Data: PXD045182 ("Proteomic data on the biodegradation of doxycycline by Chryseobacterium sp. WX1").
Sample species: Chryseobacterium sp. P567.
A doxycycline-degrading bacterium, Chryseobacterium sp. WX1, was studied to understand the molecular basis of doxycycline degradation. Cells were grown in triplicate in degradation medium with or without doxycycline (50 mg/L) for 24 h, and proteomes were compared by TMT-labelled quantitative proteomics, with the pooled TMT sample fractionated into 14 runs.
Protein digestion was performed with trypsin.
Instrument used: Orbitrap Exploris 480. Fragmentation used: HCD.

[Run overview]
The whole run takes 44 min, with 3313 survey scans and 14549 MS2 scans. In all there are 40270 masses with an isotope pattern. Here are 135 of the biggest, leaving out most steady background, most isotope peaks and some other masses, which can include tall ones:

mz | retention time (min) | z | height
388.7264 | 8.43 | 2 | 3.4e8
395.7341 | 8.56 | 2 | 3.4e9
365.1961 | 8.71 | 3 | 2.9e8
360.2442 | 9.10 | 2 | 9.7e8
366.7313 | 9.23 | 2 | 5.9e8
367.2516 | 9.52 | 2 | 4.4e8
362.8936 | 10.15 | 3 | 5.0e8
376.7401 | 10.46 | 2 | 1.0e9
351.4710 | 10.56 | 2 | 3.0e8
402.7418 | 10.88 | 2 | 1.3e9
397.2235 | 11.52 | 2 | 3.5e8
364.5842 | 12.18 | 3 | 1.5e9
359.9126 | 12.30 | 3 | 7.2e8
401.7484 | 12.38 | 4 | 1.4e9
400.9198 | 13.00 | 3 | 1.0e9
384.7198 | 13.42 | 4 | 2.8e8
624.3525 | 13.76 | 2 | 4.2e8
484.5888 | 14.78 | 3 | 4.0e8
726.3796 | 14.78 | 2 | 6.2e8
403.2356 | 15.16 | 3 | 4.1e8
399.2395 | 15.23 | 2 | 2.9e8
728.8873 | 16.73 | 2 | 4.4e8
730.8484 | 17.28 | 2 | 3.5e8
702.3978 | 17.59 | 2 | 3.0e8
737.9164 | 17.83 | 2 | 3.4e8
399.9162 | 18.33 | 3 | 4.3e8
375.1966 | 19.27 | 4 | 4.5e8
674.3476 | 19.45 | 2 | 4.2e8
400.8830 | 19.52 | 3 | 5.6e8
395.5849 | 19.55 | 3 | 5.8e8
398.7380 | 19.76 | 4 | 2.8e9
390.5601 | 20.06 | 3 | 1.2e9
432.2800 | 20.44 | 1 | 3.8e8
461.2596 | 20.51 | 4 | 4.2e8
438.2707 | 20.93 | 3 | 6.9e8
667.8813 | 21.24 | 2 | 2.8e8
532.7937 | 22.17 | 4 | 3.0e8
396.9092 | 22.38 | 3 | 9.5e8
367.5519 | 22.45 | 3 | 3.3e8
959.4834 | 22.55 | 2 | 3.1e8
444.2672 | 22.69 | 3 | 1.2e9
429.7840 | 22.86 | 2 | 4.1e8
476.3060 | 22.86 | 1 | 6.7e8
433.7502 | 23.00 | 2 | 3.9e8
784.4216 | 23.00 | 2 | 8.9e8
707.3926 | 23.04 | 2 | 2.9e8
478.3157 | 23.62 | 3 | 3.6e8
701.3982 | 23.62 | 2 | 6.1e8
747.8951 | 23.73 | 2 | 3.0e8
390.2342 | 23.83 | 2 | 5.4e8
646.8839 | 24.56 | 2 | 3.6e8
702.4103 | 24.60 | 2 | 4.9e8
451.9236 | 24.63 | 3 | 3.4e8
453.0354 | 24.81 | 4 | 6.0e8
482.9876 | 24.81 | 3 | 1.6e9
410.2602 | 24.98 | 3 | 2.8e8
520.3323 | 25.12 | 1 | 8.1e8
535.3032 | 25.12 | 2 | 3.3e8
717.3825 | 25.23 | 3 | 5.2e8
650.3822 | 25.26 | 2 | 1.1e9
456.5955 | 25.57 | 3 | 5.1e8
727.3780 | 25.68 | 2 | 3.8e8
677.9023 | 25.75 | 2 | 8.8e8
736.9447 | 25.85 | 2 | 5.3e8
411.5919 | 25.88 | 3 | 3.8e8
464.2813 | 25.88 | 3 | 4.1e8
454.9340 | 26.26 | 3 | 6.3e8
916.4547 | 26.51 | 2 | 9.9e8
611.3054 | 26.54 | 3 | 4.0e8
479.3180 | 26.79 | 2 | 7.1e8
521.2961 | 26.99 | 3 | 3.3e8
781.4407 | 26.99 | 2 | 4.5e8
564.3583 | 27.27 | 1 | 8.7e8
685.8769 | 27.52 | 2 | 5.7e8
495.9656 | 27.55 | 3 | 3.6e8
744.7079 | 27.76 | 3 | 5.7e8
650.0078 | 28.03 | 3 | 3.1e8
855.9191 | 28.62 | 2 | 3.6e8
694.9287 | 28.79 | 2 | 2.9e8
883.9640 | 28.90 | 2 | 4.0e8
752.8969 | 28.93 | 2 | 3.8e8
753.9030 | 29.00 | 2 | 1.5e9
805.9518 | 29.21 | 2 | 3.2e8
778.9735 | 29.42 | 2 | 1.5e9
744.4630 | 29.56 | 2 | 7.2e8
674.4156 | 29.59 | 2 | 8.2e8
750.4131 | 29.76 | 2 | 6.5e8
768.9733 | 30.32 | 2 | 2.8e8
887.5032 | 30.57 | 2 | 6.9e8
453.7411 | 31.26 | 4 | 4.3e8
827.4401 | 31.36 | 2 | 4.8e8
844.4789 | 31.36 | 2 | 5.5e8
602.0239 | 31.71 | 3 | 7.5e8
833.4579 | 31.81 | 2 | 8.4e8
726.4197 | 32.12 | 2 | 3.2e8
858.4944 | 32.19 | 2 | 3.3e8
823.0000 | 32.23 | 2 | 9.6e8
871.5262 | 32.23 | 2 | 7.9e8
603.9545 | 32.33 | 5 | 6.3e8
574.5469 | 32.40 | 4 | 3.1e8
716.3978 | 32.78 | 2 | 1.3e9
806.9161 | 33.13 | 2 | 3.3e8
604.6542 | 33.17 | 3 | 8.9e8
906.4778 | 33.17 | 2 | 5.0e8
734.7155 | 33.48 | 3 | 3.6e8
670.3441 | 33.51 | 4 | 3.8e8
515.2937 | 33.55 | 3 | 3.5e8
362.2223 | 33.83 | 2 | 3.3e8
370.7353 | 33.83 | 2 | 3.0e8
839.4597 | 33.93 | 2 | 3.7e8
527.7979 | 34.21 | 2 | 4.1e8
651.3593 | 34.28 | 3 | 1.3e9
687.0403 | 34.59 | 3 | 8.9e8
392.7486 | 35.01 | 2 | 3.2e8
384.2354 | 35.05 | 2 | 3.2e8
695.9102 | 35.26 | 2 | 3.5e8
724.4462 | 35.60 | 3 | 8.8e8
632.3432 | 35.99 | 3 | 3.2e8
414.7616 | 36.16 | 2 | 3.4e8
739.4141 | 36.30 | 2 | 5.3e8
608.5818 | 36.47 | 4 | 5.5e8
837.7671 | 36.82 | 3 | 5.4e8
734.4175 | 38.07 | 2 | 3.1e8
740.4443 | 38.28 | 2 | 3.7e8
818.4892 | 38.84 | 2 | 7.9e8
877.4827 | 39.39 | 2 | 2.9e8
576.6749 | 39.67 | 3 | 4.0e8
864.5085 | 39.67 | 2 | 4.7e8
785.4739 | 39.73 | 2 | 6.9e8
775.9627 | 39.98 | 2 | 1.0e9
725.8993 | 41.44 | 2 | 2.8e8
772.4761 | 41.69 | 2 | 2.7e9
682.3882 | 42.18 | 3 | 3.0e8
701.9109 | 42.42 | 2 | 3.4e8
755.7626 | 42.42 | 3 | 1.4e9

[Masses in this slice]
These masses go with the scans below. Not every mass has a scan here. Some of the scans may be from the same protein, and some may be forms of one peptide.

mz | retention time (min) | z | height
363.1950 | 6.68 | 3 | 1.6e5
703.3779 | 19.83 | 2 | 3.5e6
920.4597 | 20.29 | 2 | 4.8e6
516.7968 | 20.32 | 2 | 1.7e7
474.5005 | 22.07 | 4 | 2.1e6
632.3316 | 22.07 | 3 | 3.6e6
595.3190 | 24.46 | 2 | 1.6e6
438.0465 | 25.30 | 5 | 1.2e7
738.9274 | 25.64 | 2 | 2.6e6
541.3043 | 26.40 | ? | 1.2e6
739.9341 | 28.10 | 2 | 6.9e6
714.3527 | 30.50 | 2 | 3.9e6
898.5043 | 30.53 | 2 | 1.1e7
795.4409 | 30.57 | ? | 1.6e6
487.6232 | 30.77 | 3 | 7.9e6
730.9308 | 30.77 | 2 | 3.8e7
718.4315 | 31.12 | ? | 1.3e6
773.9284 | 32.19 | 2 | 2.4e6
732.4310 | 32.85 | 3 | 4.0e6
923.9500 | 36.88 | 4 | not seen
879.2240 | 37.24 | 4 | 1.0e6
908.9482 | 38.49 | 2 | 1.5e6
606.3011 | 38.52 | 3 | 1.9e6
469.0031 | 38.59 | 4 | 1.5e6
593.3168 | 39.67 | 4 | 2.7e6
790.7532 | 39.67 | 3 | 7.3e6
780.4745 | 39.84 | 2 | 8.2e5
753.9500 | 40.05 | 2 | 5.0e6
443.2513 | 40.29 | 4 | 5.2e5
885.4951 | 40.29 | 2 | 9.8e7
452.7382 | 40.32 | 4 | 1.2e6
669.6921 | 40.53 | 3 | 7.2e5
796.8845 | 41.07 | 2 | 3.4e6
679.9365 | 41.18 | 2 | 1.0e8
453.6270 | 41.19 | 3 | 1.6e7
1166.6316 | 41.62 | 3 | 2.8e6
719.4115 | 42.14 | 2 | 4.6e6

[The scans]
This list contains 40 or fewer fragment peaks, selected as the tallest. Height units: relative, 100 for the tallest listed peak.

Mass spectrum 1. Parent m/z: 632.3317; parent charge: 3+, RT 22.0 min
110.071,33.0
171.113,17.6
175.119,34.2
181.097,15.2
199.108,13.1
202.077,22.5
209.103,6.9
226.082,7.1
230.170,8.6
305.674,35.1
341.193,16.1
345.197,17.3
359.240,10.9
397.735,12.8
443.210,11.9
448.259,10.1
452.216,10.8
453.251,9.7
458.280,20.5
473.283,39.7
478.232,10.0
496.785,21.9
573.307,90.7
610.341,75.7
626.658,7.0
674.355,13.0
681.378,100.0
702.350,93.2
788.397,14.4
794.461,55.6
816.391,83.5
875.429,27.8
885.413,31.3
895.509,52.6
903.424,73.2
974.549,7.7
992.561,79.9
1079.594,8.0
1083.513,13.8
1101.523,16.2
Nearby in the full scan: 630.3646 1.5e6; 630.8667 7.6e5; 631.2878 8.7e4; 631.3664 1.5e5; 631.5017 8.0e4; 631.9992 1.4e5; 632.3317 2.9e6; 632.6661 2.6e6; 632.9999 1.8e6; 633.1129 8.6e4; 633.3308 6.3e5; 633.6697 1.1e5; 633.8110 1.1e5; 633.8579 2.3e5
Labelled peaks: 110.071 is imm H; 171.113 is int. PT-CO; 175.119 is y1; 181.097 is int. PT-H2O; 199.108 is int. PT; 209.103 is int. AH; 230.170 is tag ion; 305.674 is y5^2+; 341.193 is y6^2+; 345.197 is b1; 359.240 is y3; 397.735 is y7^2+; 448.259 is y8^2+; 458.280 is b2; 473.283 is y4; 496.785 is y9^2+; 573.307 is b3; 610.341 is y5; 626.658 is precursor-NH3^3+; 674.355 is a4; 681.378 is y6; 702.350 is b4; 788.397 is a5; 794.461 is y7; 816.391 is b5; 875.429 is a6; 885.413 is b6-H2O; 895.509 is y8; 903.424 is b6; 974.549 is y9-H2O; 992.561 is y9; 1079.594 is y10; 1083.513 is b8-H2O; 1101.523 is b8
Peptide: (+229.16)-DLDENSPTLAHNAIR, confident, 99%
Source protein: Phosphoribosylformylglycinamidine synthase (EU348_03130, A0A411DIW3, Chryseobacterium indologenes)

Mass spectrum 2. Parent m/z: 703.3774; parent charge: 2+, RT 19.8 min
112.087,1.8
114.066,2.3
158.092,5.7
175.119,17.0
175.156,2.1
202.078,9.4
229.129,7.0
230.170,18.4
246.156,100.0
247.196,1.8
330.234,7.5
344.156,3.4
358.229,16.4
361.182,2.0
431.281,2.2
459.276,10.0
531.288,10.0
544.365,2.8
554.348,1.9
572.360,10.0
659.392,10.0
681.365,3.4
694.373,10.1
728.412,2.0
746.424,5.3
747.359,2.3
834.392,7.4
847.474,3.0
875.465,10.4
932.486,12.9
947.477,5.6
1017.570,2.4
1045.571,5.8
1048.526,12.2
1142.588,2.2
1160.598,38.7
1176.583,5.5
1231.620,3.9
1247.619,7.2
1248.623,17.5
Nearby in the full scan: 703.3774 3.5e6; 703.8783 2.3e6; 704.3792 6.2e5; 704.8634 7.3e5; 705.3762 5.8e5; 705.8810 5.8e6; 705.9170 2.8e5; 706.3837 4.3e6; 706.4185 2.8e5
Labelled peaks: 112.087 is imm R-NH3; 158.092 is y1-NH3; 175.119 is y1; 229.129 is y2-NH3; 230.170 is tag ion; 246.156 is y2; 330.234 is a1; 344.156 is y3-NH3; 358.229 is b1; 361.182 is y3; 431.281 is a2; 459.276 is b2; 531.288 is y5; 544.365 is a3; 554.348 is b3-H2O; 572.360 is b3; 659.392 is b4; 694.373 is precursor-H2O^2+; 728.412 is b5-H2O; 746.424 is b5; 747.359 is y7; 834.392 is y8; 847.474 is a6; 875.465 is b6; 932.486 is b7; 947.477 is y9; 1017.570 is a8; 1045.571 is b8; 1048.526 is y10; 1142.588 is b9-H2O; 1160.598 is b9
Peptide: (+229.16)-QTLSSEGLDAR, confident, 99%
Source protein: Ligase-associated DNA damage response DEXH box helicase (EG352_03035, A0AAD0YTG4, Chryseobacterium indologenes)

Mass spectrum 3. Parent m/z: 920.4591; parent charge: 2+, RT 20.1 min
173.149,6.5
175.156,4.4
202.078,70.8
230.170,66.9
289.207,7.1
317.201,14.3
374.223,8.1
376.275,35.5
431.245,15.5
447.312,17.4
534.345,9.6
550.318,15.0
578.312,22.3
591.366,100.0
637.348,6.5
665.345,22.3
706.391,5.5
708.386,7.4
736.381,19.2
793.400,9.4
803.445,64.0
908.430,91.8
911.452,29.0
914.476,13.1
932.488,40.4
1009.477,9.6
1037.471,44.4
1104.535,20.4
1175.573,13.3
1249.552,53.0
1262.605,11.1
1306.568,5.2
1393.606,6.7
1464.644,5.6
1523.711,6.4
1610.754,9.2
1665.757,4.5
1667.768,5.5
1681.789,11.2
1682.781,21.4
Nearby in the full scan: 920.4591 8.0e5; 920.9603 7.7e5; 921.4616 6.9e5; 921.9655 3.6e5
Labelled peaks: 230.170 is tag ion; 289.207 is a1; 317.201 is b1; 374.223 is b2; 376.275 is y1; 431.245 is b3; 447.312 is y2; 534.345 is y3; 550.318 is a4; 578.312 is b4; 591.366 is y4; 637.348 is a5; 665.345 is b5; 706.391 is y5; 708.386 is a6; 736.381 is b6; 793.400 is b7; 803.445 is y6; 908.430 is b8; 911.452 is precursor-H2O^2+; 914.476 is y7-H2O; 932.488 is y7; 1009.477 is a9; 1037.471 is b9; 1104.535 is y9; 1175.573 is y10; 1249.552 is b11; 1262.605 is y11; 1306.568 is b12; 1393.606 is b13; 1464.644 is b14; 1523.711 is y14
Peptide: (+229.16)-SGGFSAGDEPDGSAK(+229.16), confident, 99%
Source protein: Phosphoribosylformylglycinamidine synthase (EU348_03130, A0A411DIW3, Chryseobacterium indologenes)

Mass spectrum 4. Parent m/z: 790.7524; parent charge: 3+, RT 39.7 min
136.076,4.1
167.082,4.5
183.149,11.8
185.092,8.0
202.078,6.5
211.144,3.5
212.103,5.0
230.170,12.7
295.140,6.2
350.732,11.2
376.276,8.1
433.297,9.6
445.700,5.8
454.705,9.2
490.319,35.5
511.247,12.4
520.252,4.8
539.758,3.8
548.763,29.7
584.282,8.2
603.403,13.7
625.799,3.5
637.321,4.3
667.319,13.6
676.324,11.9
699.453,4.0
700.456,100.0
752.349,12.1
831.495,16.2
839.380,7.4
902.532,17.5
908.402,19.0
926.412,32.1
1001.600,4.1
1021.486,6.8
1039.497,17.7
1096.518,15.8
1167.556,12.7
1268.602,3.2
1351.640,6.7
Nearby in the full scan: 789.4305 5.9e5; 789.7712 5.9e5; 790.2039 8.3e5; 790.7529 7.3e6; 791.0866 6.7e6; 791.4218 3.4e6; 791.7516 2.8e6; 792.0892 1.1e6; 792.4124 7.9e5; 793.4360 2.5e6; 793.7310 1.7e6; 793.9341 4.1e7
Labelled peaks: 183.149 is int. PL-CO; 211.144 is int. PL; 230.170 is tag ion; 350.732 is y5^2+; 376.276 is y1; 433.297 is y2; 490.319 is y3; 603.403 is y4; 637.321 is b3; 700.456 is y5; 752.349 is b4; 831.495 is y6; 839.380 is b5; 902.532 is y7; 908.402 is b6-H2O; 926.412 is b6; 1001.600 is y8; 1021.486 is b7-H2O; 1039.497 is b7; 1096.518 is b8; 1167.556 is b9; 1268.602 is b10; 1351.640 is b11-H2O
Peptide: (+229.16)-EMFDSSIGATTVAMPLGGK(+229.16), confident, 99%
Source protein: Phosphoribosylformylglycinamidine synthase (EU348_03130, A0A411DIW3, Chryseobacterium indologenes)

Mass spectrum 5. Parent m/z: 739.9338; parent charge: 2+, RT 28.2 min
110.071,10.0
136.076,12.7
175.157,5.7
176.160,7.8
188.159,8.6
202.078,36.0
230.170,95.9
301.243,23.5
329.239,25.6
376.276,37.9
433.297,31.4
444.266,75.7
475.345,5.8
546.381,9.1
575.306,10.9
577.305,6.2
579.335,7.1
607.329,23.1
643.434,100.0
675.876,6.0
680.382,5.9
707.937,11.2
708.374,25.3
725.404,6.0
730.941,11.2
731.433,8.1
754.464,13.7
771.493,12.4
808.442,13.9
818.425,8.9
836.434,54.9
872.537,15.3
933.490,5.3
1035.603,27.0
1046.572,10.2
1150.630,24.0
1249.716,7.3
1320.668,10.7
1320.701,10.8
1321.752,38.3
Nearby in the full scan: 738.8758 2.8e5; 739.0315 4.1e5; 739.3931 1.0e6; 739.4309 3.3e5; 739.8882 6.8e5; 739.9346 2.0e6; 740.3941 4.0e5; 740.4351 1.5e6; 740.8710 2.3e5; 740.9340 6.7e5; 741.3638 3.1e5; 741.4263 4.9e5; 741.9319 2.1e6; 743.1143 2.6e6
Labelled peaks: 136.076 is imm Y; 230.170 is tag ion; 301.243 is a1; 329.239 is b1; 376.276 is y1; 433.297 is y2; 444.266 is b2; 546.381 is y3; 579.335 is a3; 607.329 is b3; 643.434 is y4; 680.382 is a4; 708.374 is b4; 754.464 is y5-NH3; 771.493 is y5; 808.442 is a5; 818.425 is b5-H2O; 836.434 is b5; 872.537 is y6; 933.490 is b6; 1035.603 is y7; 1046.572 is b7; 1150.630 is y8
Peptide: (+229.16)-VDYTQPLGK(+229.16), possible, 50% or (+229.16)-VDYTQPIGK(+229.16), possible, 50%
Mass alone cannot separate the I and L versions.
Source protein: a variant or close relative of TonB-dependent receptor (EU348_06805, A0A411DKL4, Chryseobacterium indologenes)

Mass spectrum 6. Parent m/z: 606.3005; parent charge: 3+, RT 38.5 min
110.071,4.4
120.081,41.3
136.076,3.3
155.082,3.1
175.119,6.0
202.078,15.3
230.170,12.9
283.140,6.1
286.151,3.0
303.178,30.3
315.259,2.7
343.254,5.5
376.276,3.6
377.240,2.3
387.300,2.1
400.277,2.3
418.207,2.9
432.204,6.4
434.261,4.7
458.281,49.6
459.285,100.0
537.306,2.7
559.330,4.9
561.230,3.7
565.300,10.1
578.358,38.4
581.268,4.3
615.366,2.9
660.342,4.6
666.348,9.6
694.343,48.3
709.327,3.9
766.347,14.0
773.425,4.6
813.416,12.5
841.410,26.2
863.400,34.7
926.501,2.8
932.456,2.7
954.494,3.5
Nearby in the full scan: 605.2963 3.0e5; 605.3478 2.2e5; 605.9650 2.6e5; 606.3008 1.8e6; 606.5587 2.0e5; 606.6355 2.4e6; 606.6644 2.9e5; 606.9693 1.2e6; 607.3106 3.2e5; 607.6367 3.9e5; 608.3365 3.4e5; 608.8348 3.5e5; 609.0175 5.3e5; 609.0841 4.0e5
Labelled peaks: 120.081 is imm F; 136.076 is imm Y; 155.082 is int. PG; 175.119 is y1; 230.170 is tag ion; 283.140 is int. PGQ; 286.151 is y2-NH3; 303.178 is y2; 377.240 is b1; 418.207 is y3; 432.204 is y7^2+; 434.261 is b2; 537.306 is a3; 561.230 is int. PGQYD; 565.300 is b3; 581.268 is y4; 666.348 is a4; 694.343 is b4; 709.327 is y5; 766.347 is y6; 813.416 is a5; 841.410 is b5; 863.400 is y7; 926.501 is a6; 954.494 is b6
Peptide: (+229.16)-FGMEFLPGQYDQR, confident, 99%
Source protein: Phosphoribosylformylglycinamidine synthase (EU348_03130, A0A411DIW3, Chryseobacterium indologenes)

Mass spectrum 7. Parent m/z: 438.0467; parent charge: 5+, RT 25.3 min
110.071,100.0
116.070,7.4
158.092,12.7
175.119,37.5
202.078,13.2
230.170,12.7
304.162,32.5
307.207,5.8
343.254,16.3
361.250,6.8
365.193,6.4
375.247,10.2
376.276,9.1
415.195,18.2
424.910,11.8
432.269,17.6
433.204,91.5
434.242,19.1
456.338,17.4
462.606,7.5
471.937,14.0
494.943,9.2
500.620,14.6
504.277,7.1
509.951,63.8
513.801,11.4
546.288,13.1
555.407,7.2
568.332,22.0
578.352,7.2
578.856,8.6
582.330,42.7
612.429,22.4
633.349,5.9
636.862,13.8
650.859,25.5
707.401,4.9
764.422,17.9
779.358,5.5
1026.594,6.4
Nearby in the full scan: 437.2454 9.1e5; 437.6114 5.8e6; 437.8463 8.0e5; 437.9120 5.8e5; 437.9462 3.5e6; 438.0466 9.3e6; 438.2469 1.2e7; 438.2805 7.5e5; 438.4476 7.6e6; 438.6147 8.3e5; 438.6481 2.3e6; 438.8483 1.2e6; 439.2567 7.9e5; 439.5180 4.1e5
Labelled peaks: 110.071 is imm H; 158.092 is y1-NH3; 175.119 is y1; 230.170 is tag ion; 304.162 is y2; 343.254 is b1; 365.193 is int. HLN; 375.247 is b5^2+; 415.195 is y3-H2O; 432.269 is b6^2+; 433.204 is y3; 434.242 is b9^3+; 456.338 is b2; 471.937 is b10^3+; 509.951 is b11^3+; 513.801 is b7^2+; 546.288 is y4; 555.407 is b3; 582.330 is b8^2+; 612.429 is b4; 650.859 is b9^2+; 707.401 is b10^2+; 764.422 is b11^2+; 1026.594 is b7
Peptide: (+229.16)-LIVGHNYHHLNIIEER, confident, 99%
Source protein: DinB family protein (EG352_09815, A0AAD0YVK3, Chryseobacterium indologenes)

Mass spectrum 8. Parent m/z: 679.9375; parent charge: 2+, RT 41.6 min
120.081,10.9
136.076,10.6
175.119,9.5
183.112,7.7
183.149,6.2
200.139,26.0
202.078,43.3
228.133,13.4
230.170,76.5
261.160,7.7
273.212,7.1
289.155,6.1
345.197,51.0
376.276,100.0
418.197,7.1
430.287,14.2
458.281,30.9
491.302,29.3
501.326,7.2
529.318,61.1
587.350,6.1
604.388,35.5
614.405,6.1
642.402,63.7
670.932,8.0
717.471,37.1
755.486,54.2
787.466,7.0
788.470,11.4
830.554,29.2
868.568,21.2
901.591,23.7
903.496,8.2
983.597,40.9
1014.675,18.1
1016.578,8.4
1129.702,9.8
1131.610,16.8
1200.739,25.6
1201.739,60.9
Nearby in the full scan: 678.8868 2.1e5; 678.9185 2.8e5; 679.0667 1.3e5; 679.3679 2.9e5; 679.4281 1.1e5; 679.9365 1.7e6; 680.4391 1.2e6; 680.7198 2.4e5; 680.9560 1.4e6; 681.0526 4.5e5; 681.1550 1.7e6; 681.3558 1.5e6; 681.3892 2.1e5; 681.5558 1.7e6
Labelled peaks: 230.170 is tag ion; 345.197 is b1; 376.276 is y1; 430.287 is a2; 458.281 is b2; 491.302 is y2; 501.326 is a3; 529.318 is b3; 604.388 is y3; 614.405 is a4; 642.402 is b4; 670.932 is precursor-H2O^2+; 717.471 is y4; 755.486 is b5; 830.554 is y5; 868.568 is b6; 901.591 is y6; 983.597 is b7; 1014.675 is y7
Peptide: (+229.16)-DLALLIDK(+229.16), confident, 99%
Source protein: Phenylalanine--tRNA ligase beta subunit (pheT, A0A411DMG8, Chryseobacterium indologenes)

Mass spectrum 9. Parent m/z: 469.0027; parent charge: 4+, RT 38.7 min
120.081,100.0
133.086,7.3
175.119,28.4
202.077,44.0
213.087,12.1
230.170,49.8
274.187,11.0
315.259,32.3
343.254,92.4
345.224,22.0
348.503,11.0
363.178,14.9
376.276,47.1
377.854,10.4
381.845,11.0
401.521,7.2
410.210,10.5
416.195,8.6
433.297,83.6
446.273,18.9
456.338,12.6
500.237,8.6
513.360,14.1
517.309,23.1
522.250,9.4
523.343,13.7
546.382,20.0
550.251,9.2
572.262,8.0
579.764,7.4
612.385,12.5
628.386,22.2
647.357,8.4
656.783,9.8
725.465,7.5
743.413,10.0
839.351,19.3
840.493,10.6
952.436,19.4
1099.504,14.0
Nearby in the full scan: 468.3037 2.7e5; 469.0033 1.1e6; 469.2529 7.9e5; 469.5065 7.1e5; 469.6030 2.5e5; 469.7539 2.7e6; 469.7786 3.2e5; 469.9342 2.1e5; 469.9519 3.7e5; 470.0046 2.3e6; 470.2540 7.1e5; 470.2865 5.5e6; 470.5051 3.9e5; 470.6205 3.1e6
Labelled peaks: 120.081 is imm F; 230.170 is tag ion; 376.276 is y1; 433.297 is y2; 546.382 is y3; 550.251 is b9^2+; 839.351 is b7; 952.436 is b8; 1099.504 is b9
Peptide: NDELTHEIFVELGK(+229.16), probable, 90%
Source protein: DUF47 domain-containing protein (EG352_20815, A0A1Z3VXT4, Chryseobacterium indologenes)

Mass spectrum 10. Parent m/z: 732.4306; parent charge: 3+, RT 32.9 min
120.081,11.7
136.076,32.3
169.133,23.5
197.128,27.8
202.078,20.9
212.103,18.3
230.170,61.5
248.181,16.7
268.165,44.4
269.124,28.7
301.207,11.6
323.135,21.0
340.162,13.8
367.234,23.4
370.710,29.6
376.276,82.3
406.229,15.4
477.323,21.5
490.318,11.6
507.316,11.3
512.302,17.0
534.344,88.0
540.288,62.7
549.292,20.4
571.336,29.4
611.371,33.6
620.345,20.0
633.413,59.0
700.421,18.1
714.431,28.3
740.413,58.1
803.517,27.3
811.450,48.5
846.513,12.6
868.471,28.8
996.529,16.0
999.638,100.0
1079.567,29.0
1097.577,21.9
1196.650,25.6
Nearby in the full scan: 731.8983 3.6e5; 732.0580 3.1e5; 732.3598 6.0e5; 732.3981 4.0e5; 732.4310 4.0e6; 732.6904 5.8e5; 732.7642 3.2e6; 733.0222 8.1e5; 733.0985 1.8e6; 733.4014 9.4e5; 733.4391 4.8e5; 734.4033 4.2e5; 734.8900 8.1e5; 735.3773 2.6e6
Labelled peaks: 169.133 is int. VP-CO; 197.128 is int. VP; 212.103 is int. PN; 230.170 is tag ion; 268.165 is int. PVA; 301.207 is b1; 367.234 is int. VPVA; 376.276 is y1; 477.323 is y2; 512.302 is b3; 534.344 is y3; 611.371 is b4; 633.413 is y4; 740.413 is b5; 803.517 is y6; 811.450 is b6; 868.471 is b7; 996.529 is b8; 999.638 is y8; 1079.567 is b9-H2O; 1097.577 is b9; 1196.650 is b10
Peptide: (+229.16)-APNVEAGQTVPVAVVGTK(+229.16), confident, 99%
Source protein: Phenylalanine--tRNA ligase beta subunit (pheT, A0A411DMG8, Chryseobacterium indologenes)

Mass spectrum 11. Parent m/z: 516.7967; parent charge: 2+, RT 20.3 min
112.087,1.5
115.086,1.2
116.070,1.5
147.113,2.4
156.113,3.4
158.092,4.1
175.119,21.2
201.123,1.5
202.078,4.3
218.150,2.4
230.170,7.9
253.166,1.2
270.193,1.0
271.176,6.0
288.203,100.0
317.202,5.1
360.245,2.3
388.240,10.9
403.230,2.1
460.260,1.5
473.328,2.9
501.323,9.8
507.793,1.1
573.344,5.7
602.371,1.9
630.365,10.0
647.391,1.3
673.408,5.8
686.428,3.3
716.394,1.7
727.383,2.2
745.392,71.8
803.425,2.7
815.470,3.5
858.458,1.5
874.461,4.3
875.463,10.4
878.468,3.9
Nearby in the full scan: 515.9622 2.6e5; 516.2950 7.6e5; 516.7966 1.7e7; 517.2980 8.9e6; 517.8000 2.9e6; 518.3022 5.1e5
Labelled peaks: 112.087 is imm R-NH3; 158.092 is y1-NH3; 175.119 is y1; 230.170 is tag ion; 270.193 is y2-H2O; 271.176 is y2-NH3; 288.203 is y2; 317.202 is b1; 360.245 is a2; 388.240 is b2; 403.230 is y3; 473.328 is a3; 501.323 is b3; 507.793 is precursor-H2O^2+; 602.371 is a4; 630.365 is b4; 716.394 is y6; 727.383 is b5-H2O; 745.392 is b5
Peptide: (+229.16)-SAIEDIR, probable, 90%
Source protein: Carbonic anhydrase (EU348_17430, A0A411DRA7, Chryseobacterium indologenes)

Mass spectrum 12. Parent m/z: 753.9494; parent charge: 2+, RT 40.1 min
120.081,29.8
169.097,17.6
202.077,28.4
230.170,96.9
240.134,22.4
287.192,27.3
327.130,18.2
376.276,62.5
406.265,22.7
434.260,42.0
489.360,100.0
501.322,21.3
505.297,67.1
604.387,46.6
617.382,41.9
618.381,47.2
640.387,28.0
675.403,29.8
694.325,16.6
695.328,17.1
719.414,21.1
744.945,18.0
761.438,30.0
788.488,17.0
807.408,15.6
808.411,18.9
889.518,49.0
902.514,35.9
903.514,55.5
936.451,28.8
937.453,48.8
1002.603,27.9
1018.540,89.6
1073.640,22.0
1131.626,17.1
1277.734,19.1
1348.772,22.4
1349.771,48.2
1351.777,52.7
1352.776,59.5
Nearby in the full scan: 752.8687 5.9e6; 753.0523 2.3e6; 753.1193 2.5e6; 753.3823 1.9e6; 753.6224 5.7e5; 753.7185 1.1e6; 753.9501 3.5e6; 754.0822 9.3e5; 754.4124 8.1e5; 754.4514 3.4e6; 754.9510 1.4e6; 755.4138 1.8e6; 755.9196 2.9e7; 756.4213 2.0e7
Labelled peaks: 120.081 is imm F; 230.170 is tag ion; 287.192 is b1; 376.276 is y1; 406.265 is a2; 434.260 is b2; 489.360 is y2; 505.297 is b3; 604.387 is y3; 618.381 is b4; 675.403 is b5; 719.414 is y4; 744.945 is precursor-H2O^2+; 788.488 is b6; 889.518 is y6; 903.514 is b7; 1002.603 is y7; 1018.540 is b8; 1073.640 is y8; 1131.626 is b9
Peptide: (+229.16)-GFALGLDDLK(+229.16), confident, 99%
Source protein: Phosphoribosylformylglycinamidine synthase (EU348_03130, A0A411DIW3, Chryseobacterium indologenes)

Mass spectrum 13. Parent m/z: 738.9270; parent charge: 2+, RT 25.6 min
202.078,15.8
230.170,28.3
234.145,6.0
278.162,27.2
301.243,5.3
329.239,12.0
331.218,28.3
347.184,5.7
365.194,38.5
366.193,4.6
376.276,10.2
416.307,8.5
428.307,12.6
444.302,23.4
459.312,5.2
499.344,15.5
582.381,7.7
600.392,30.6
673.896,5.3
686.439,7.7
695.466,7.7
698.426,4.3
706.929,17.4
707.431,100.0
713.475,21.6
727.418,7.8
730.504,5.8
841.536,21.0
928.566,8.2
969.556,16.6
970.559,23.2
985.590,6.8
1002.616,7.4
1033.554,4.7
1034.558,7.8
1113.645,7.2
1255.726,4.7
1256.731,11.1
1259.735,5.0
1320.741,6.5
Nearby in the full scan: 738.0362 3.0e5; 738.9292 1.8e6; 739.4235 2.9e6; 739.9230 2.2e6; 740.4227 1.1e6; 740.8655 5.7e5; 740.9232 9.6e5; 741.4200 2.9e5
Labelled peaks: 230.170 is tag ion; 331.218 is b1; 376.276 is y1; 416.307 is a2; 444.302 is b2; 459.312 is y2-CH4SO; 686.439 is y4-CH4SO; 706.929 is precursor-CH4SO^2+; 727.418 is b5; 969.556 is y7-CH4SO; 1033.554 is y7
Peptide: (+229.16)-TIPADNLM(+15.99)K(+229.16), probable, 90%
Source protein: TonB-dependent receptor (EU348_06805, A0A411DKL4, Chryseobacterium indologenes)

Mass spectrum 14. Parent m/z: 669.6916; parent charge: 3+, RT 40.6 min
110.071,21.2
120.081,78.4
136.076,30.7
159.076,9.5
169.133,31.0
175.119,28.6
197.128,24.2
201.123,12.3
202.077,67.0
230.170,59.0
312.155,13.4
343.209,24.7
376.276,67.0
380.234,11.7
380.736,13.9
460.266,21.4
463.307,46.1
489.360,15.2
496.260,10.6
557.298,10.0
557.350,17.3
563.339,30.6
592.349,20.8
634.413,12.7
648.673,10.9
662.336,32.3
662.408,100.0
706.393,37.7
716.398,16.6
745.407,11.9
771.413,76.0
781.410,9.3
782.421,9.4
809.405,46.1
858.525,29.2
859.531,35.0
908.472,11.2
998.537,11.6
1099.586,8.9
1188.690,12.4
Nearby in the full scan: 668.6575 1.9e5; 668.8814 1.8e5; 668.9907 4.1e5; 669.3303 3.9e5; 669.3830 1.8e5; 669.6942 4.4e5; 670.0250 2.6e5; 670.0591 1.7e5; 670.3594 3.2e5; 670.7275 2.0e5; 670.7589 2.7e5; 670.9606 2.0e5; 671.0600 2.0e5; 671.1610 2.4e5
Labelled peaks: 120.081 is imm F; 175.119 is y1; 230.170 is tag ion; 312.155 is int. PVD; 460.266 is y3; 662.336 is b4; 745.407 is b5-CH4SO; 771.413 is y6; 781.410 is a5; 809.405 is b5; 908.472 is b6; 998.537 is y9; 1099.586 is y10
Peptide: (+229.16)-M(+15.99)EVGFVTGAVPVDWVR, probable, 90%
Source protein: Phosphoribosylformylglycinamidine synthase (EU348_03130, A0A411DIW3, Chryseobacterium indologenes)

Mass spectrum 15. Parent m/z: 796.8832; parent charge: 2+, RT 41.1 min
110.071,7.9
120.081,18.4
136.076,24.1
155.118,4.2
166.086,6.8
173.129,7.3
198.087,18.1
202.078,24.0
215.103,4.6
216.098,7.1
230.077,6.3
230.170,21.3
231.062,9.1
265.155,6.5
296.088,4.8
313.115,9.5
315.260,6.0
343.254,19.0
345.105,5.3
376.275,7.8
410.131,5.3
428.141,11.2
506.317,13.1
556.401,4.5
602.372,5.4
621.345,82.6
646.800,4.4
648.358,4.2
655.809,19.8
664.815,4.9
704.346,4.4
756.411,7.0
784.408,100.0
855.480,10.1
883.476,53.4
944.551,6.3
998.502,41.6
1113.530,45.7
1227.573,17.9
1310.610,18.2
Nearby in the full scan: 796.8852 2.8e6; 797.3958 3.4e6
Labelled peaks: 120.081 is imm F; 136.076 is imm Y; 166.086 is y1; 198.087 is int. NT-H2O; 215.103 is int. VD; 216.098 is int. NT; 230.077 is int. DN; 230.170 is tag ion; 231.062 is int. DD; 265.155 is y2; 315.260 is a1; 343.254 is b1; 345.105 is int. DDN; 506.317 is b2; 621.345 is b3; 756.411 is a4; 784.408 is b4; 855.480 is a5; 883.476 is b5; 998.502 is b6; 1113.530 is b7; 1227.573 is b8; 1310.610 is b9-H2O
Peptide: (+229.16)-LYDYVDDNTVF, probable, 90%
Source protein: Acetyl-CoA hydrolase/transferase family protein (EU348_15525, A0A411DQA6, Chryseobacterium indologenes)

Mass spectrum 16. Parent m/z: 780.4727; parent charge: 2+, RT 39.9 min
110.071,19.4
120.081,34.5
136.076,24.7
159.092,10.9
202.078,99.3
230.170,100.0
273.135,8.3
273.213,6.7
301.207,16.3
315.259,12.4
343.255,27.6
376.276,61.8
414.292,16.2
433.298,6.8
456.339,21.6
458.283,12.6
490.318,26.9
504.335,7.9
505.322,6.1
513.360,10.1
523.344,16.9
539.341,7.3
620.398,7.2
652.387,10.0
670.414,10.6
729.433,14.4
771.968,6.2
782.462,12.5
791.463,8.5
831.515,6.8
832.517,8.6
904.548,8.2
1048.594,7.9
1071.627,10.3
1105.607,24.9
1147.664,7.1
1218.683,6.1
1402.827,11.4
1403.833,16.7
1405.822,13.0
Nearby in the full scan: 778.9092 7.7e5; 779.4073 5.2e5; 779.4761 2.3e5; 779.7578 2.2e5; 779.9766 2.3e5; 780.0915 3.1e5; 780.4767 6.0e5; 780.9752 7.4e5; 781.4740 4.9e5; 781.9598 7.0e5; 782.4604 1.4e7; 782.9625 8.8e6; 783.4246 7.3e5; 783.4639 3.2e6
Labelled peaks: 230.170 is tag ion; 273.213 is a1; 301.207 is b1; 376.276 is y1; 414.292 is b2; 490.318 is y2; 513.360 is b3; 729.433 is b5; 771.968 is precursor-NH3^2+; 831.515 is y5
Peptide: (+229.16)-AIVTDLLDNK(+229.16), confident, 99%
Source protein: Carboxypeptidase regulatory-like domain-containing protein (EU348_00710, A0A411DTY6, Chryseobacterium indologenes)

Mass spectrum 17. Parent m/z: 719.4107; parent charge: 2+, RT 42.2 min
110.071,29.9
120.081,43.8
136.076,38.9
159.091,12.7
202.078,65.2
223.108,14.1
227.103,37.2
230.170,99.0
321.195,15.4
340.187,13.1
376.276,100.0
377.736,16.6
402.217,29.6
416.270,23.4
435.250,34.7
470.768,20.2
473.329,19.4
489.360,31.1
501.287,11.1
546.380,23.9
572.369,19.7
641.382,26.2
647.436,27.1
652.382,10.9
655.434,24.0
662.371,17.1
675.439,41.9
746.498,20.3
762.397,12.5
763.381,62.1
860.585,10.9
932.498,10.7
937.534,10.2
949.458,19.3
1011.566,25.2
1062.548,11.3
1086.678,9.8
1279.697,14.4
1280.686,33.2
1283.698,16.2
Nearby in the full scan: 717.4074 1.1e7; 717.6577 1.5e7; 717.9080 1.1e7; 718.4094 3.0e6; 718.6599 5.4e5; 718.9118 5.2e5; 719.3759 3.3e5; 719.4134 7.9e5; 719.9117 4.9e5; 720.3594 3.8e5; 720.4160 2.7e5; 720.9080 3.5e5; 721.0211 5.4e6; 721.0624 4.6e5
Labelled peaks: 120.081 is imm F; 159.091 is imm W; 230.170 is tag ion; 376.276 is y1; 402.217 is b2; 489.360 is y2; 501.287 is b3; 675.439 is y3; 763.381 is b5; 937.534 is y5; 949.458 is b6; 1062.548 is b7
Peptide: (+229.16)-GDVFDWLK(+229.16), confident, 98%
Source protein: Methyltransferase domain-containing protein (EU348_14045, A0A411DPD8, Chryseobacterium indologenes)

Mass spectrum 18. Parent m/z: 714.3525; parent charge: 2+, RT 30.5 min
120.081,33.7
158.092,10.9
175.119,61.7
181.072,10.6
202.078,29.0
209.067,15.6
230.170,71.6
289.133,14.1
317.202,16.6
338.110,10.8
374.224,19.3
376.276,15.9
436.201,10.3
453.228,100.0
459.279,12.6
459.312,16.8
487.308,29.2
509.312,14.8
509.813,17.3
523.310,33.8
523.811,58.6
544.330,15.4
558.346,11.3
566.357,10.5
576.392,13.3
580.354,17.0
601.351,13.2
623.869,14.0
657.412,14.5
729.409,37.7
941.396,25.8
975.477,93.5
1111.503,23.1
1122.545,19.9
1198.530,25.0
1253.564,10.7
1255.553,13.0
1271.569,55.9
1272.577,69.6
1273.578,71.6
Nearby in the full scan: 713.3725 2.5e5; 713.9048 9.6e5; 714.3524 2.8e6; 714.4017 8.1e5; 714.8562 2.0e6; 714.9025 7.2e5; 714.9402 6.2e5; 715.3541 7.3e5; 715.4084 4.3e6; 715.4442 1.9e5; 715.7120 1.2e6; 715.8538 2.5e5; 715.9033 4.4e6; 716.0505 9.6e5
Labelled peaks: 120.081 is imm F; 158.092 is y1-NH3; 175.119 is y1; 230.170 is tag ion; 289.133 is y2-NH3; 317.202 is b1; 374.224 is b2; 436.201 is y3-NH3; 453.228 is y3; 459.312 is a3; 487.308 is b3; 544.330 is b4; 601.351 is b5; 729.409 is b6; 941.396 is y8; 975.477 is b8; 1111.503 is y10; 1122.545 is b9
Peptide: (+229.16)-SGIGGQMDFMR, confident, 99%
Source protein: Acetyl-CoA hydrolase/transferase family protein (EU348_15525, A0A411DQA6, Chryseobacterium indologenes)

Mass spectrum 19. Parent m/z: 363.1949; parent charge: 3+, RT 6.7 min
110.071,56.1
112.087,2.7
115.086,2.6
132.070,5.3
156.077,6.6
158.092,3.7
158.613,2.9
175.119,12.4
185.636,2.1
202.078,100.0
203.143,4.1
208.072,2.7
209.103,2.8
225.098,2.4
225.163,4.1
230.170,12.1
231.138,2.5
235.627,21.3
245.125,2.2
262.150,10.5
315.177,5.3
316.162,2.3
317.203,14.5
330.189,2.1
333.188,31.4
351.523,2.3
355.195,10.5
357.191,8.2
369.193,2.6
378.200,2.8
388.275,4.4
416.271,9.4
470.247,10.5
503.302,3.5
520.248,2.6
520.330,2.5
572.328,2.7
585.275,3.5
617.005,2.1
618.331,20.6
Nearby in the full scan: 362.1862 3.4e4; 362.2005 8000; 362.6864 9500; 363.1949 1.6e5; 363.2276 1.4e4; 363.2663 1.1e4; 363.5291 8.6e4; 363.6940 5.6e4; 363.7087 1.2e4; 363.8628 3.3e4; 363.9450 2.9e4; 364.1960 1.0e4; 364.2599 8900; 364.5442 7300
Labelled peaks: -
Peptide: unidentified

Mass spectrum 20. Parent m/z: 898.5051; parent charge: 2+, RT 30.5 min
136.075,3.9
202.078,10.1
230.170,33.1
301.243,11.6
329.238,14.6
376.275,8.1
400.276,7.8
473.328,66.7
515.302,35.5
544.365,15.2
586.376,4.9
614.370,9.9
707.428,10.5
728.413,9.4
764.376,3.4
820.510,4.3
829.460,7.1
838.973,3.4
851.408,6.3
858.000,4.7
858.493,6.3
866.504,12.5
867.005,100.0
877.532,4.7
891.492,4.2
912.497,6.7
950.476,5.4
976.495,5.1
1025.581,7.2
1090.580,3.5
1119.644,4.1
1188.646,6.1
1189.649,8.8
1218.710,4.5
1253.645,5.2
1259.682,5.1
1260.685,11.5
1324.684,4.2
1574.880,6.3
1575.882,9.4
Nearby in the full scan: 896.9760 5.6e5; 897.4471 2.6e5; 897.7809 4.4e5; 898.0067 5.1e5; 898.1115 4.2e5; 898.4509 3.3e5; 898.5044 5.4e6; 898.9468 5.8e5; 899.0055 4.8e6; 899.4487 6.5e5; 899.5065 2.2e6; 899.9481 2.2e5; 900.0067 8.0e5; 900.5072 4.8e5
Labelled peaks: 136.075 is imm Y; 230.170 is tag ion; 301.243 is a1; 329.238 is b1; 376.275 is y1; 400.276 is b2; 473.328 is y2; 515.302 is b3; 544.365 is y3; 586.376 is a4; 614.370 is b4; 707.428 is y4; 728.413 is b5; 820.510 is y5; 829.460 is b6; 866.504 is precursor-CH4SO^2+; 912.497 is b7-CH4SO; 976.495 is b7; 1025.581 is b8-CH4SO; 1188.646 is b9-CH4SO; 1189.649 is b9-CH4SO isotope; 1259.682 is b10-CH4SO
Peptide: (+229.16)-VADVNTM(+15.99)IYAPK(+229.16), confident, 99%
Source protein: Large ribosomal subunit protein uL23 (rplW, A0A1N7MV07, Chryseobacterium gambrini)

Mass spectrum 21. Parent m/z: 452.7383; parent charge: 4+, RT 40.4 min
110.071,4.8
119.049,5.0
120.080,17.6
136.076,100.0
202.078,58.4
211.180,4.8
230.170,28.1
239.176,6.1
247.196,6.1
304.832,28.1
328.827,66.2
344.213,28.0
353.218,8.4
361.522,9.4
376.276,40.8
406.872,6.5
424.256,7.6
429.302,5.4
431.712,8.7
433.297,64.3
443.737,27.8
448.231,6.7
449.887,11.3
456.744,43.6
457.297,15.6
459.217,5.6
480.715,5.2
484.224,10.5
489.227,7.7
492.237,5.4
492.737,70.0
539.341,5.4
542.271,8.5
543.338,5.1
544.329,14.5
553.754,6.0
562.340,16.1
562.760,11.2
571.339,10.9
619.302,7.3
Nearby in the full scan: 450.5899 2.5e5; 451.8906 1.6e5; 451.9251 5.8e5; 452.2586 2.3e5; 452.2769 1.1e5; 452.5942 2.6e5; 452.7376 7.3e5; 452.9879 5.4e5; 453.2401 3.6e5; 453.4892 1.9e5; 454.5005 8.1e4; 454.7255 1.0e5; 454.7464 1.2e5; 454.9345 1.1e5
Labelled peaks: 120.080 is imm F; 136.076 is imm Y; 230.170 is tag ion; 344.213 is b1; 376.276 is y1; 429.302 is a2; 433.297 is y2; 448.231 is precursor-H2O^4+; 457.297 is b2; 480.715 is y6-NH3^2+; 489.227 is y6^2+; 544.329 is y3-H2O; 553.754 is y7-H2O^2+; 562.340 is y3; 562.760 is y7^2+; 571.339 is b3; 619.302 is y8^2+
Peptide: (+229.16)-NINLFDVYEGK(+229.16) with a calcium ion in place of two protons (+37.947 Da); the site is not settled, probable, 90%
Source protein: Phenylalanine--tRNA ligase beta subunit (pheT, A0A411DMG8, Chryseobacterium indologenes)

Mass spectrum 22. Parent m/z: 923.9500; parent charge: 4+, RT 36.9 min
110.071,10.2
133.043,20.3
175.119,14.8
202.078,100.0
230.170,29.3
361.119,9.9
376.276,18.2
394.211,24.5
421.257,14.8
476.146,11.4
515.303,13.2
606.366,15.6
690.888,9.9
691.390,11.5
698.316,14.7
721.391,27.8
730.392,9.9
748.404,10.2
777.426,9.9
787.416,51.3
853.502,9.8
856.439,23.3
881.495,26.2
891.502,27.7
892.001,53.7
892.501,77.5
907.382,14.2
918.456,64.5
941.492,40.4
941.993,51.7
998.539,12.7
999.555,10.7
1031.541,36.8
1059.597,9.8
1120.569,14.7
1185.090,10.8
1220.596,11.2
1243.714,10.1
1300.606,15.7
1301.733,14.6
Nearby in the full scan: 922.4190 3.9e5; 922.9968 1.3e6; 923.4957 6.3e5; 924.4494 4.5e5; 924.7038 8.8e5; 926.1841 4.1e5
Labelled peaks: 110.071 is imm H; 133.043 is imm C(cam); 230.170 is tag ion; 361.119 is int. C(+57.02)AE; 376.276 is y1; 476.146 is int. C(+57.02)AED; 515.303 is b3; 730.392 is b5; 787.416 is b6; 918.456 is b7; 1031.541 is b8; 1300.606 is b23^2+
Peptide: (+229.16)-GEVSQGMIC(+57.02)AEDELGLSDDHGGIMVLDEEK(+229.16) as its M+1 isotope, possible, 60%
Source protein: a variant or close relative of Phenylalanine--tRNA ligase beta subunit (pheT, A0A411DMG8, Chryseobacterium indologenes), if the peptide is right

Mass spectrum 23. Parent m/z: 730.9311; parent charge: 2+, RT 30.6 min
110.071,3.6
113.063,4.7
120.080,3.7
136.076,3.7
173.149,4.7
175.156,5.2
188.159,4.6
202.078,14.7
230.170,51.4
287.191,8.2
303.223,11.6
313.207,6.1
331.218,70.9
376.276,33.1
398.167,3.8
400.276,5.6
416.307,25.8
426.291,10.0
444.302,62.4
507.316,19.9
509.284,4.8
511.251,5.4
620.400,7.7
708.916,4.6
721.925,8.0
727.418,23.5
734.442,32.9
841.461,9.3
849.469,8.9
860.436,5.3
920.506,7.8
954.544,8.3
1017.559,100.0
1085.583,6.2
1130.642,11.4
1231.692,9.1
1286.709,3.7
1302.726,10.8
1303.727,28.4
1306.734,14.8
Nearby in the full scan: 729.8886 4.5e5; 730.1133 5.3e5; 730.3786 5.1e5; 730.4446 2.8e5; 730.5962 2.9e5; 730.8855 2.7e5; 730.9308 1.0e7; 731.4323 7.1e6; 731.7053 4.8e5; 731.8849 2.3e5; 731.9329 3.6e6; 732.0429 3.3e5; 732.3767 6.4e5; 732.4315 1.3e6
Relative to scan 13, this peptide measures about 15.99 Da lighter. Recurring here: that scan's b1, b2, b5 and y1. Moved by the same mass: scan 13's y7 to 1017.559.
Labelled peaks: 230.170 is tag ion; 303.223 is a1; 331.218 is b1; 376.276 is y1; 398.167 is int. PADN; 416.307 is a2; 426.291 is b2-H2O; 444.302 is b2; 507.316 is y2; 509.284 is y7^2+; 511.251 is int. PADNL; 620.400 is y3; 721.925 is precursor-H2O^2+; 727.418 is b5; 734.442 is y4; 841.461 is b6; 849.469 is y5; 920.506 is y6; 954.544 is b7; 1017.559 is y7; 1085.583 is b8; 1130.642 is y8
Peptide: (+229.16)-TIPADNLMK(+229.16), confident, 99%
Source protein: TonB-dependent receptor (EU348_06805, A0A411DKL4, Chryseobacterium indologenes)

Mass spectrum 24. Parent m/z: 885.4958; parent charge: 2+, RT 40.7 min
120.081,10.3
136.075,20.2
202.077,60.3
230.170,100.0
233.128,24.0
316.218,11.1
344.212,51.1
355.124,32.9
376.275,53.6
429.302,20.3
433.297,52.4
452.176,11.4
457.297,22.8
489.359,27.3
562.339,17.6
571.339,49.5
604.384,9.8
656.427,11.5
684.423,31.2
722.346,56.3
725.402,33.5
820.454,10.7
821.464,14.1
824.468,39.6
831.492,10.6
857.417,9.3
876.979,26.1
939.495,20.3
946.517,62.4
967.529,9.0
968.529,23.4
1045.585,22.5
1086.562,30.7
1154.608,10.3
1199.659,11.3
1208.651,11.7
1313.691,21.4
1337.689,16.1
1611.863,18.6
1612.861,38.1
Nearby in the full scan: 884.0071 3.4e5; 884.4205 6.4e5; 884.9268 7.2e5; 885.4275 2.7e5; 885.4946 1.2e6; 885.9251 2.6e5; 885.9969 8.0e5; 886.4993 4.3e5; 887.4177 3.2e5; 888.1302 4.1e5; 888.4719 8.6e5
Compared with scan 21, this peptide measures about 37.95 Da lighter. Recurring here: that scan's b1, b2, b3, y1, y2 and y3.
Labelled peaks: 120.081 is imm F; 136.075 is imm Y; 230.170 is tag ion; 316.218 is a1; 344.212 is b1; 376.275 is y1; 429.302 is a2; 433.297 is y2; 457.297 is b2; 562.339 is y3; 571.339 is b3; 656.427 is a4; 684.423 is b4; 725.402 is y4; 824.468 is y5; 831.492 is b5; 876.979 is precursor-NH3^2+; 939.495 is y6; 946.517 is b6; 1045.585 is b7; 1086.562 is y7; 1199.659 is y8; 1208.651 is b8; 1313.691 is y9; 1337.689 is b9
Peptide: (+229.16)-NINLFDVYEGK(+229.16), confident, 99%
Source protein: Phenylalanine--tRNA ligase beta subunit (pheT, A0A411DMG8, Chryseobacterium indologenes)

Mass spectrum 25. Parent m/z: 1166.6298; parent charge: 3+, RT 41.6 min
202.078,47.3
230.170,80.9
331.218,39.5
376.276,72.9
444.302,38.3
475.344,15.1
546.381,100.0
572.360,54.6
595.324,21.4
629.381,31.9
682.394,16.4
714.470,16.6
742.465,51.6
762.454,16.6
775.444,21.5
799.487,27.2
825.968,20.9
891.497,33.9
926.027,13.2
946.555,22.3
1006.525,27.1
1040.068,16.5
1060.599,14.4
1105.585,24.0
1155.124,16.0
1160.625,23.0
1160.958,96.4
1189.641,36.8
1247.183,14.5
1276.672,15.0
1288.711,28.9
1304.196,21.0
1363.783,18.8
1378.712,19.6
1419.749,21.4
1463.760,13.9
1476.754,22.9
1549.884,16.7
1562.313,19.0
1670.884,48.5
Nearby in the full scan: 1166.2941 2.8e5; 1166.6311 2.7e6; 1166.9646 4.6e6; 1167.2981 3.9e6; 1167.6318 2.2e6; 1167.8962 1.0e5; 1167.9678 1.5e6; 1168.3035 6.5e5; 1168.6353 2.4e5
Labelled peaks: 230.170 is tag ion; 331.218 is b1; 376.276 is y1; 444.302 is b2; 475.344 is y2; 546.381 is y3; 572.360 is b3; 629.381 is b4; 682.394 is y8^2+; 714.470 is a5; 742.465 is b5; 762.454 is y5; 775.444 is y10^2+; 799.487 is b6; 825.968 is y11^2+; 891.497 is y6; 926.027 is y13^2+; 946.555 is b7; 1006.525 is y7; 1040.068 is y15^2+; 1060.599 is b8; 1105.585 is y16^2+; 1155.124 is y17^2+; 1160.625 is precursor-H2O^3+; 1160.958 is precursor-NH3^3+; 1189.641 is b9; 1276.672 is y19^2+; 1288.711 is b10; 1304.196 is b20^2+; 1363.783 is y8; 1378.712 is y21^2+; 1419.749 is b11; 1463.760 is y23^2+; 1476.754 is b23^2+; 1549.884 is y10
Peptide: (+229.16)-TLQGLGFNEVMNNSLTSVK(+229.16)DETDAVK(+229.16), confident, 99%
Source protein: Phenylalanine--tRNA ligase beta subunit (pheT, A0A411DMG8, Chryseobacterium indologenes)

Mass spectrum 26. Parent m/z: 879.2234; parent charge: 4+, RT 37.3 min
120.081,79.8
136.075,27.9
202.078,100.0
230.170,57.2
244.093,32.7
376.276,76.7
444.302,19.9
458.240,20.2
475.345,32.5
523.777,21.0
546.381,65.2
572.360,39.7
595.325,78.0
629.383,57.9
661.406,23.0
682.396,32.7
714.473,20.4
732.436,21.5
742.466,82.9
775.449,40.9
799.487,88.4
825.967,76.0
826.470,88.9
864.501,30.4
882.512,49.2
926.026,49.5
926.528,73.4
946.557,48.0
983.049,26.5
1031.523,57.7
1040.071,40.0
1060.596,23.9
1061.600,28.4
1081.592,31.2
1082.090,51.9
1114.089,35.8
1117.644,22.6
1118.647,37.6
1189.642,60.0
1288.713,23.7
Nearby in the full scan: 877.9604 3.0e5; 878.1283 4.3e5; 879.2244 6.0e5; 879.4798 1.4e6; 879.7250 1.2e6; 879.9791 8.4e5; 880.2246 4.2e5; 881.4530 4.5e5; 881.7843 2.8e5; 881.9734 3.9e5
Against scan 25, this peptide measures about 16.00 Da heavier. The peaks in common include that scan's y1, y2, y3, y8^2+, y10^2+, y11^2+, y13^2+ and y15^2+.
Labelled peaks: 120.081 is imm F; 230.170 is tag ion; 244.093 is int. NE; 376.276 is y1; 444.302 is b2; 475.345 is y2; 546.381 is y3; 572.360 is b3; 629.383 is b4; 661.406 is y4; 682.396 is y8^2+; 714.473 is a5; 742.466 is b5; 775.449 is y10^2+; 799.487 is b6; 825.967 is y11^2+; 826.470 is y11^2+ isotope; 882.512 is y12^2+; 926.026 is y13^2+; 926.528 is y13^2+ isotope; 946.557 is b7; 983.049 is y14^2+; 1040.071 is y15^2+; 1060.596 is b8; 1061.600 is b8 isotope; 1189.642 is b9; 1288.713 is b10
Peptide: (+229.16)-TLQGLGFNEVM(+15.99)NNSLTSVK(+229.16)DETDAVK(+229.16), confident, 99%
Source protein: Phenylalanine--tRNA ligase beta subunit (pheT, A0A411DMG8, Chryseobacterium indologenes)

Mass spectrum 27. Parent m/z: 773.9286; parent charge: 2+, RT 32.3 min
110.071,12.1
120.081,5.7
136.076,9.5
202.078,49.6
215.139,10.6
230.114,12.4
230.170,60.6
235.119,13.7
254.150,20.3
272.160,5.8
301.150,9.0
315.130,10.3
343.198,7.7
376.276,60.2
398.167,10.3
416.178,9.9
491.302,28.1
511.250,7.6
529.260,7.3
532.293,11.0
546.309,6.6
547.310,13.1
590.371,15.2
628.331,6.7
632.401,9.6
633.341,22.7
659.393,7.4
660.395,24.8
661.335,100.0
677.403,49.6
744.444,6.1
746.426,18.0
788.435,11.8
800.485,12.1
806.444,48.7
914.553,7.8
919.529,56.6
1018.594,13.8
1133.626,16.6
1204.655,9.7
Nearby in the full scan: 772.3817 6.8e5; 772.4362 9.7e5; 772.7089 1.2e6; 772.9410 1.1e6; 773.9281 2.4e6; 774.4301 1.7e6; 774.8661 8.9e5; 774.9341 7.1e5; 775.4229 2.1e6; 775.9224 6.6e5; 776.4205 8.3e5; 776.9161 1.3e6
Labelled peaks: 215.139 is b2; 230.114 is int. TGA; 230.170 is tag ion; 254.150 is b3-H2O; 272.160 is b3; 301.150 is int. TGAA; 315.130 is int. GAAD; 343.198 is b4; 376.276 is y1; 491.302 is y2; 511.250 is b6-H2O; 529.260 is b6; 590.371 is y3; 628.331 is b7; 659.393 is y4-H2O; 677.403 is y4; 788.435 is y5-H2O; 806.444 is y5; 919.529 is y6; 1018.594 is y7; 1133.626 is y8; 1204.655 is y9
Peptide: LTGAADVLESVDK(+229.16), confident, 99%
Source protein: Phosphoribosylformylglycinamidine synthase (EU348_03130, A0A411DIW3, Chryseobacterium indologenes)

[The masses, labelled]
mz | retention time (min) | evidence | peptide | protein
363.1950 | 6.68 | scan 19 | unassigned | -
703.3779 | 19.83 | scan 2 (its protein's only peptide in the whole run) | (+229.16)-QTLSSEGLDAR | Ligase-associated DNA damage response DEXH box helicase (A0AAD0YTG4) (rests on one peptide)
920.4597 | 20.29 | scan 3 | (+229.16)-SGGFSAGDEPDGSAK(+229.16) | Phosphoribosylformylglycinamidine synthase (A0A411DIW3)
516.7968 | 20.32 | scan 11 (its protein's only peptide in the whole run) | (+229.16)-SAIEDIR | Carbonic anhydrase (A0A411DRA7) (rests on one peptide)
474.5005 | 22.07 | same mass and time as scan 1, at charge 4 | (+229.16)-DLDENSPTLAHNAIR | Phosphoribosylformylglycinamidine synthase (A0A411DIW3)
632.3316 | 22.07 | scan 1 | (+229.16)-DLDENSPTLAHNAIR | Phosphoribosylformylglycinamidine synthase (A0A411DIW3)
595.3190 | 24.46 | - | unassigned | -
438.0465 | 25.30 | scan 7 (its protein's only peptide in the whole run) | (+229.16)-LIVGHNYHHLNIIEER | DinB family protein (A0AAD0YVK3) (rests on one peptide)
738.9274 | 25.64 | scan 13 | (+229.16)-TIPADNLM(+15.99)K(+229.16) | TonB-dependent receptor (A0A411DKL4)
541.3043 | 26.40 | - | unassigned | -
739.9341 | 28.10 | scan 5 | (+229.16)-VDYTQPLGK(+229.16) (I or L uncertain) | a variant or close relative of TonB-dependent receptor (A0A411DKL4)
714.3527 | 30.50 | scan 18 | (+229.16)-SGIGGQMDFMR | Acetyl-CoA hydrolase/transferase family protein (A0A411DQA6)
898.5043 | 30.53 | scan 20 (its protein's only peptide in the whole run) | (+229.16)-VADVNTM(+15.99)IYAPK(+229.16) | rplW (rests on one peptide)
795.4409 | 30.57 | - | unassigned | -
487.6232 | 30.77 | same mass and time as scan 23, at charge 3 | (+229.16)-TIPADNLMK(+229.16) | TonB-dependent receptor (A0A411DKL4)
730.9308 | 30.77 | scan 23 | (+229.16)-TIPADNLMK(+229.16) | TonB-dependent receptor (A0A411DKL4)
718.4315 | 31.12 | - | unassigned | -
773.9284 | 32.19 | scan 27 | LTGAADVLESVDK(+229.16) | Phosphoribosylformylglycinamidine synthase (A0A411DIW3)
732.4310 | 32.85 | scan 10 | (+229.16)-APNVEAGQTVPVAVVGTK(+229.16) | pheT
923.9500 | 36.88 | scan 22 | (+229.16)-GEVSQGMIC(+57.02)AEDELGLSDDHGGIMVLDEEK(+229.16) as its M+1 isotope (uncertain) | a variant or close relative of pheT, if the peptide is right
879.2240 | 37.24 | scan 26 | (+229.16)-TLQGLGFNEVM(+15.99)NNSLTSVK(+229.16)DETDAVK(+229.16) | pheT
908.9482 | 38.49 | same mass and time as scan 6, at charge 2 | (+229.16)-FGMEFLPGQYDQR | Phosphoribosylformylglycinamidine synthase (A0A411DIW3)
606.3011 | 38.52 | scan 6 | (+229.16)-FGMEFLPGQYDQR | Phosphoribosylformylglycinamidine synthase (A0A411DIW3)
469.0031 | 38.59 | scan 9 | NDELTHEIFVELGK(+229.16) | DUF47 domain-containing protein (A0A1Z3VXT4)
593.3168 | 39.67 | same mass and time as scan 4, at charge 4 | (+229.16)-EMFDSSIGATTVAMPLGGK(+229.16) | Phosphoribosylformylglycinamidine synthase (A0A411DIW3)
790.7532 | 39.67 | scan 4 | (+229.16)-EMFDSSIGATTVAMPLGGK(+229.16) | Phosphoribosylformylglycinamidine synthase (A0A411DIW3)
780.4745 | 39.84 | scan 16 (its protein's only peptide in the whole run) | (+229.16)-AIVTDLLDNK(+229.16) | Carboxypeptidase regulatory-like domain-containing protein (A0A411DTY6) (rests on one peptide)
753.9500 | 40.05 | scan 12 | (+229.16)-GFALGLDDLK(+229.16) | Phosphoribosylformylglycinamidine synthase (A0A411DIW3)
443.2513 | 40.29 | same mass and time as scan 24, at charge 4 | (+229.16)-NINLFDVYEGK(+229.16) | pheT
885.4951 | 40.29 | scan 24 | (+229.16)-NINLFDVYEGK(+229.16) | pheT
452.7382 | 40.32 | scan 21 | (+229.16)-NINLFDVYEGK(+229.16) plus a calcium ion in place of two protons (+37.947 Da), site not determined | pheT
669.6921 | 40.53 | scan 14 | (+229.16)-M(+15.99)EVGFVTGAVPVDWVR | Phosphoribosylformylglycinamidine synthase (A0A411DIW3)
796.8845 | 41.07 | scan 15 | (+229.16)-LYDYVDDNTVF | Acetyl-CoA hydrolase/transferase family protein (A0A411DQA6)
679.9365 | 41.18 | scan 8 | (+229.16)-DLALLIDK(+229.16) | pheT
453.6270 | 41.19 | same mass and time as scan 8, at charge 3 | (+229.16)-DLALLIDK(+229.16) | pheT
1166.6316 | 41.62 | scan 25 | (+229.16)-TLQGLGFNEVMNNSLTSVK(+229.16)DETDAVK(+229.16) | pheT
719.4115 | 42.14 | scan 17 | (+229.16)-GDVFDWLK(+229.16) | Methyltransferase domain-containing protein (A0A411DPD8)

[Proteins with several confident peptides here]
- Scans 1, 3, 4, 6, 12, 14 and 27: 7 peptides of Phosphoribosylformylglycinamidine synthase (EU348_03130, A0A411DIW3, Chryseobacterium indologenes). These scans cover residues 79-91, 180-189, 352-364, 410-425, 643-661, 1030-1044 and 1092-1106 of its 1231 residues.
- Scans 5, 13 and 23: 2 peptides of TonB-dependent receptor (EU348_06805, A0A411DKL4, Chryseobacterium indologenes) or of its close relatives.
- Scans 8, 10, 21, 24, 25 and 26: 4 peptides of Phenylalanine--tRNA ligase beta subunit (pheT, A0A411DMG8, Chryseobacterium indologenes). These scans cover residues 84-101, 517-542, 714-721 and 742-752 of its 800 residues. Scan 22 may belong here too.
- Scans 15 and 18: 2 peptides of Acetyl-CoA hydrolase/transferase family protein (EU348_15525, A0A411DQA6, Chryseobacterium indologenes). These scans cover residues 270-280 and 326-336 of its 424 residues.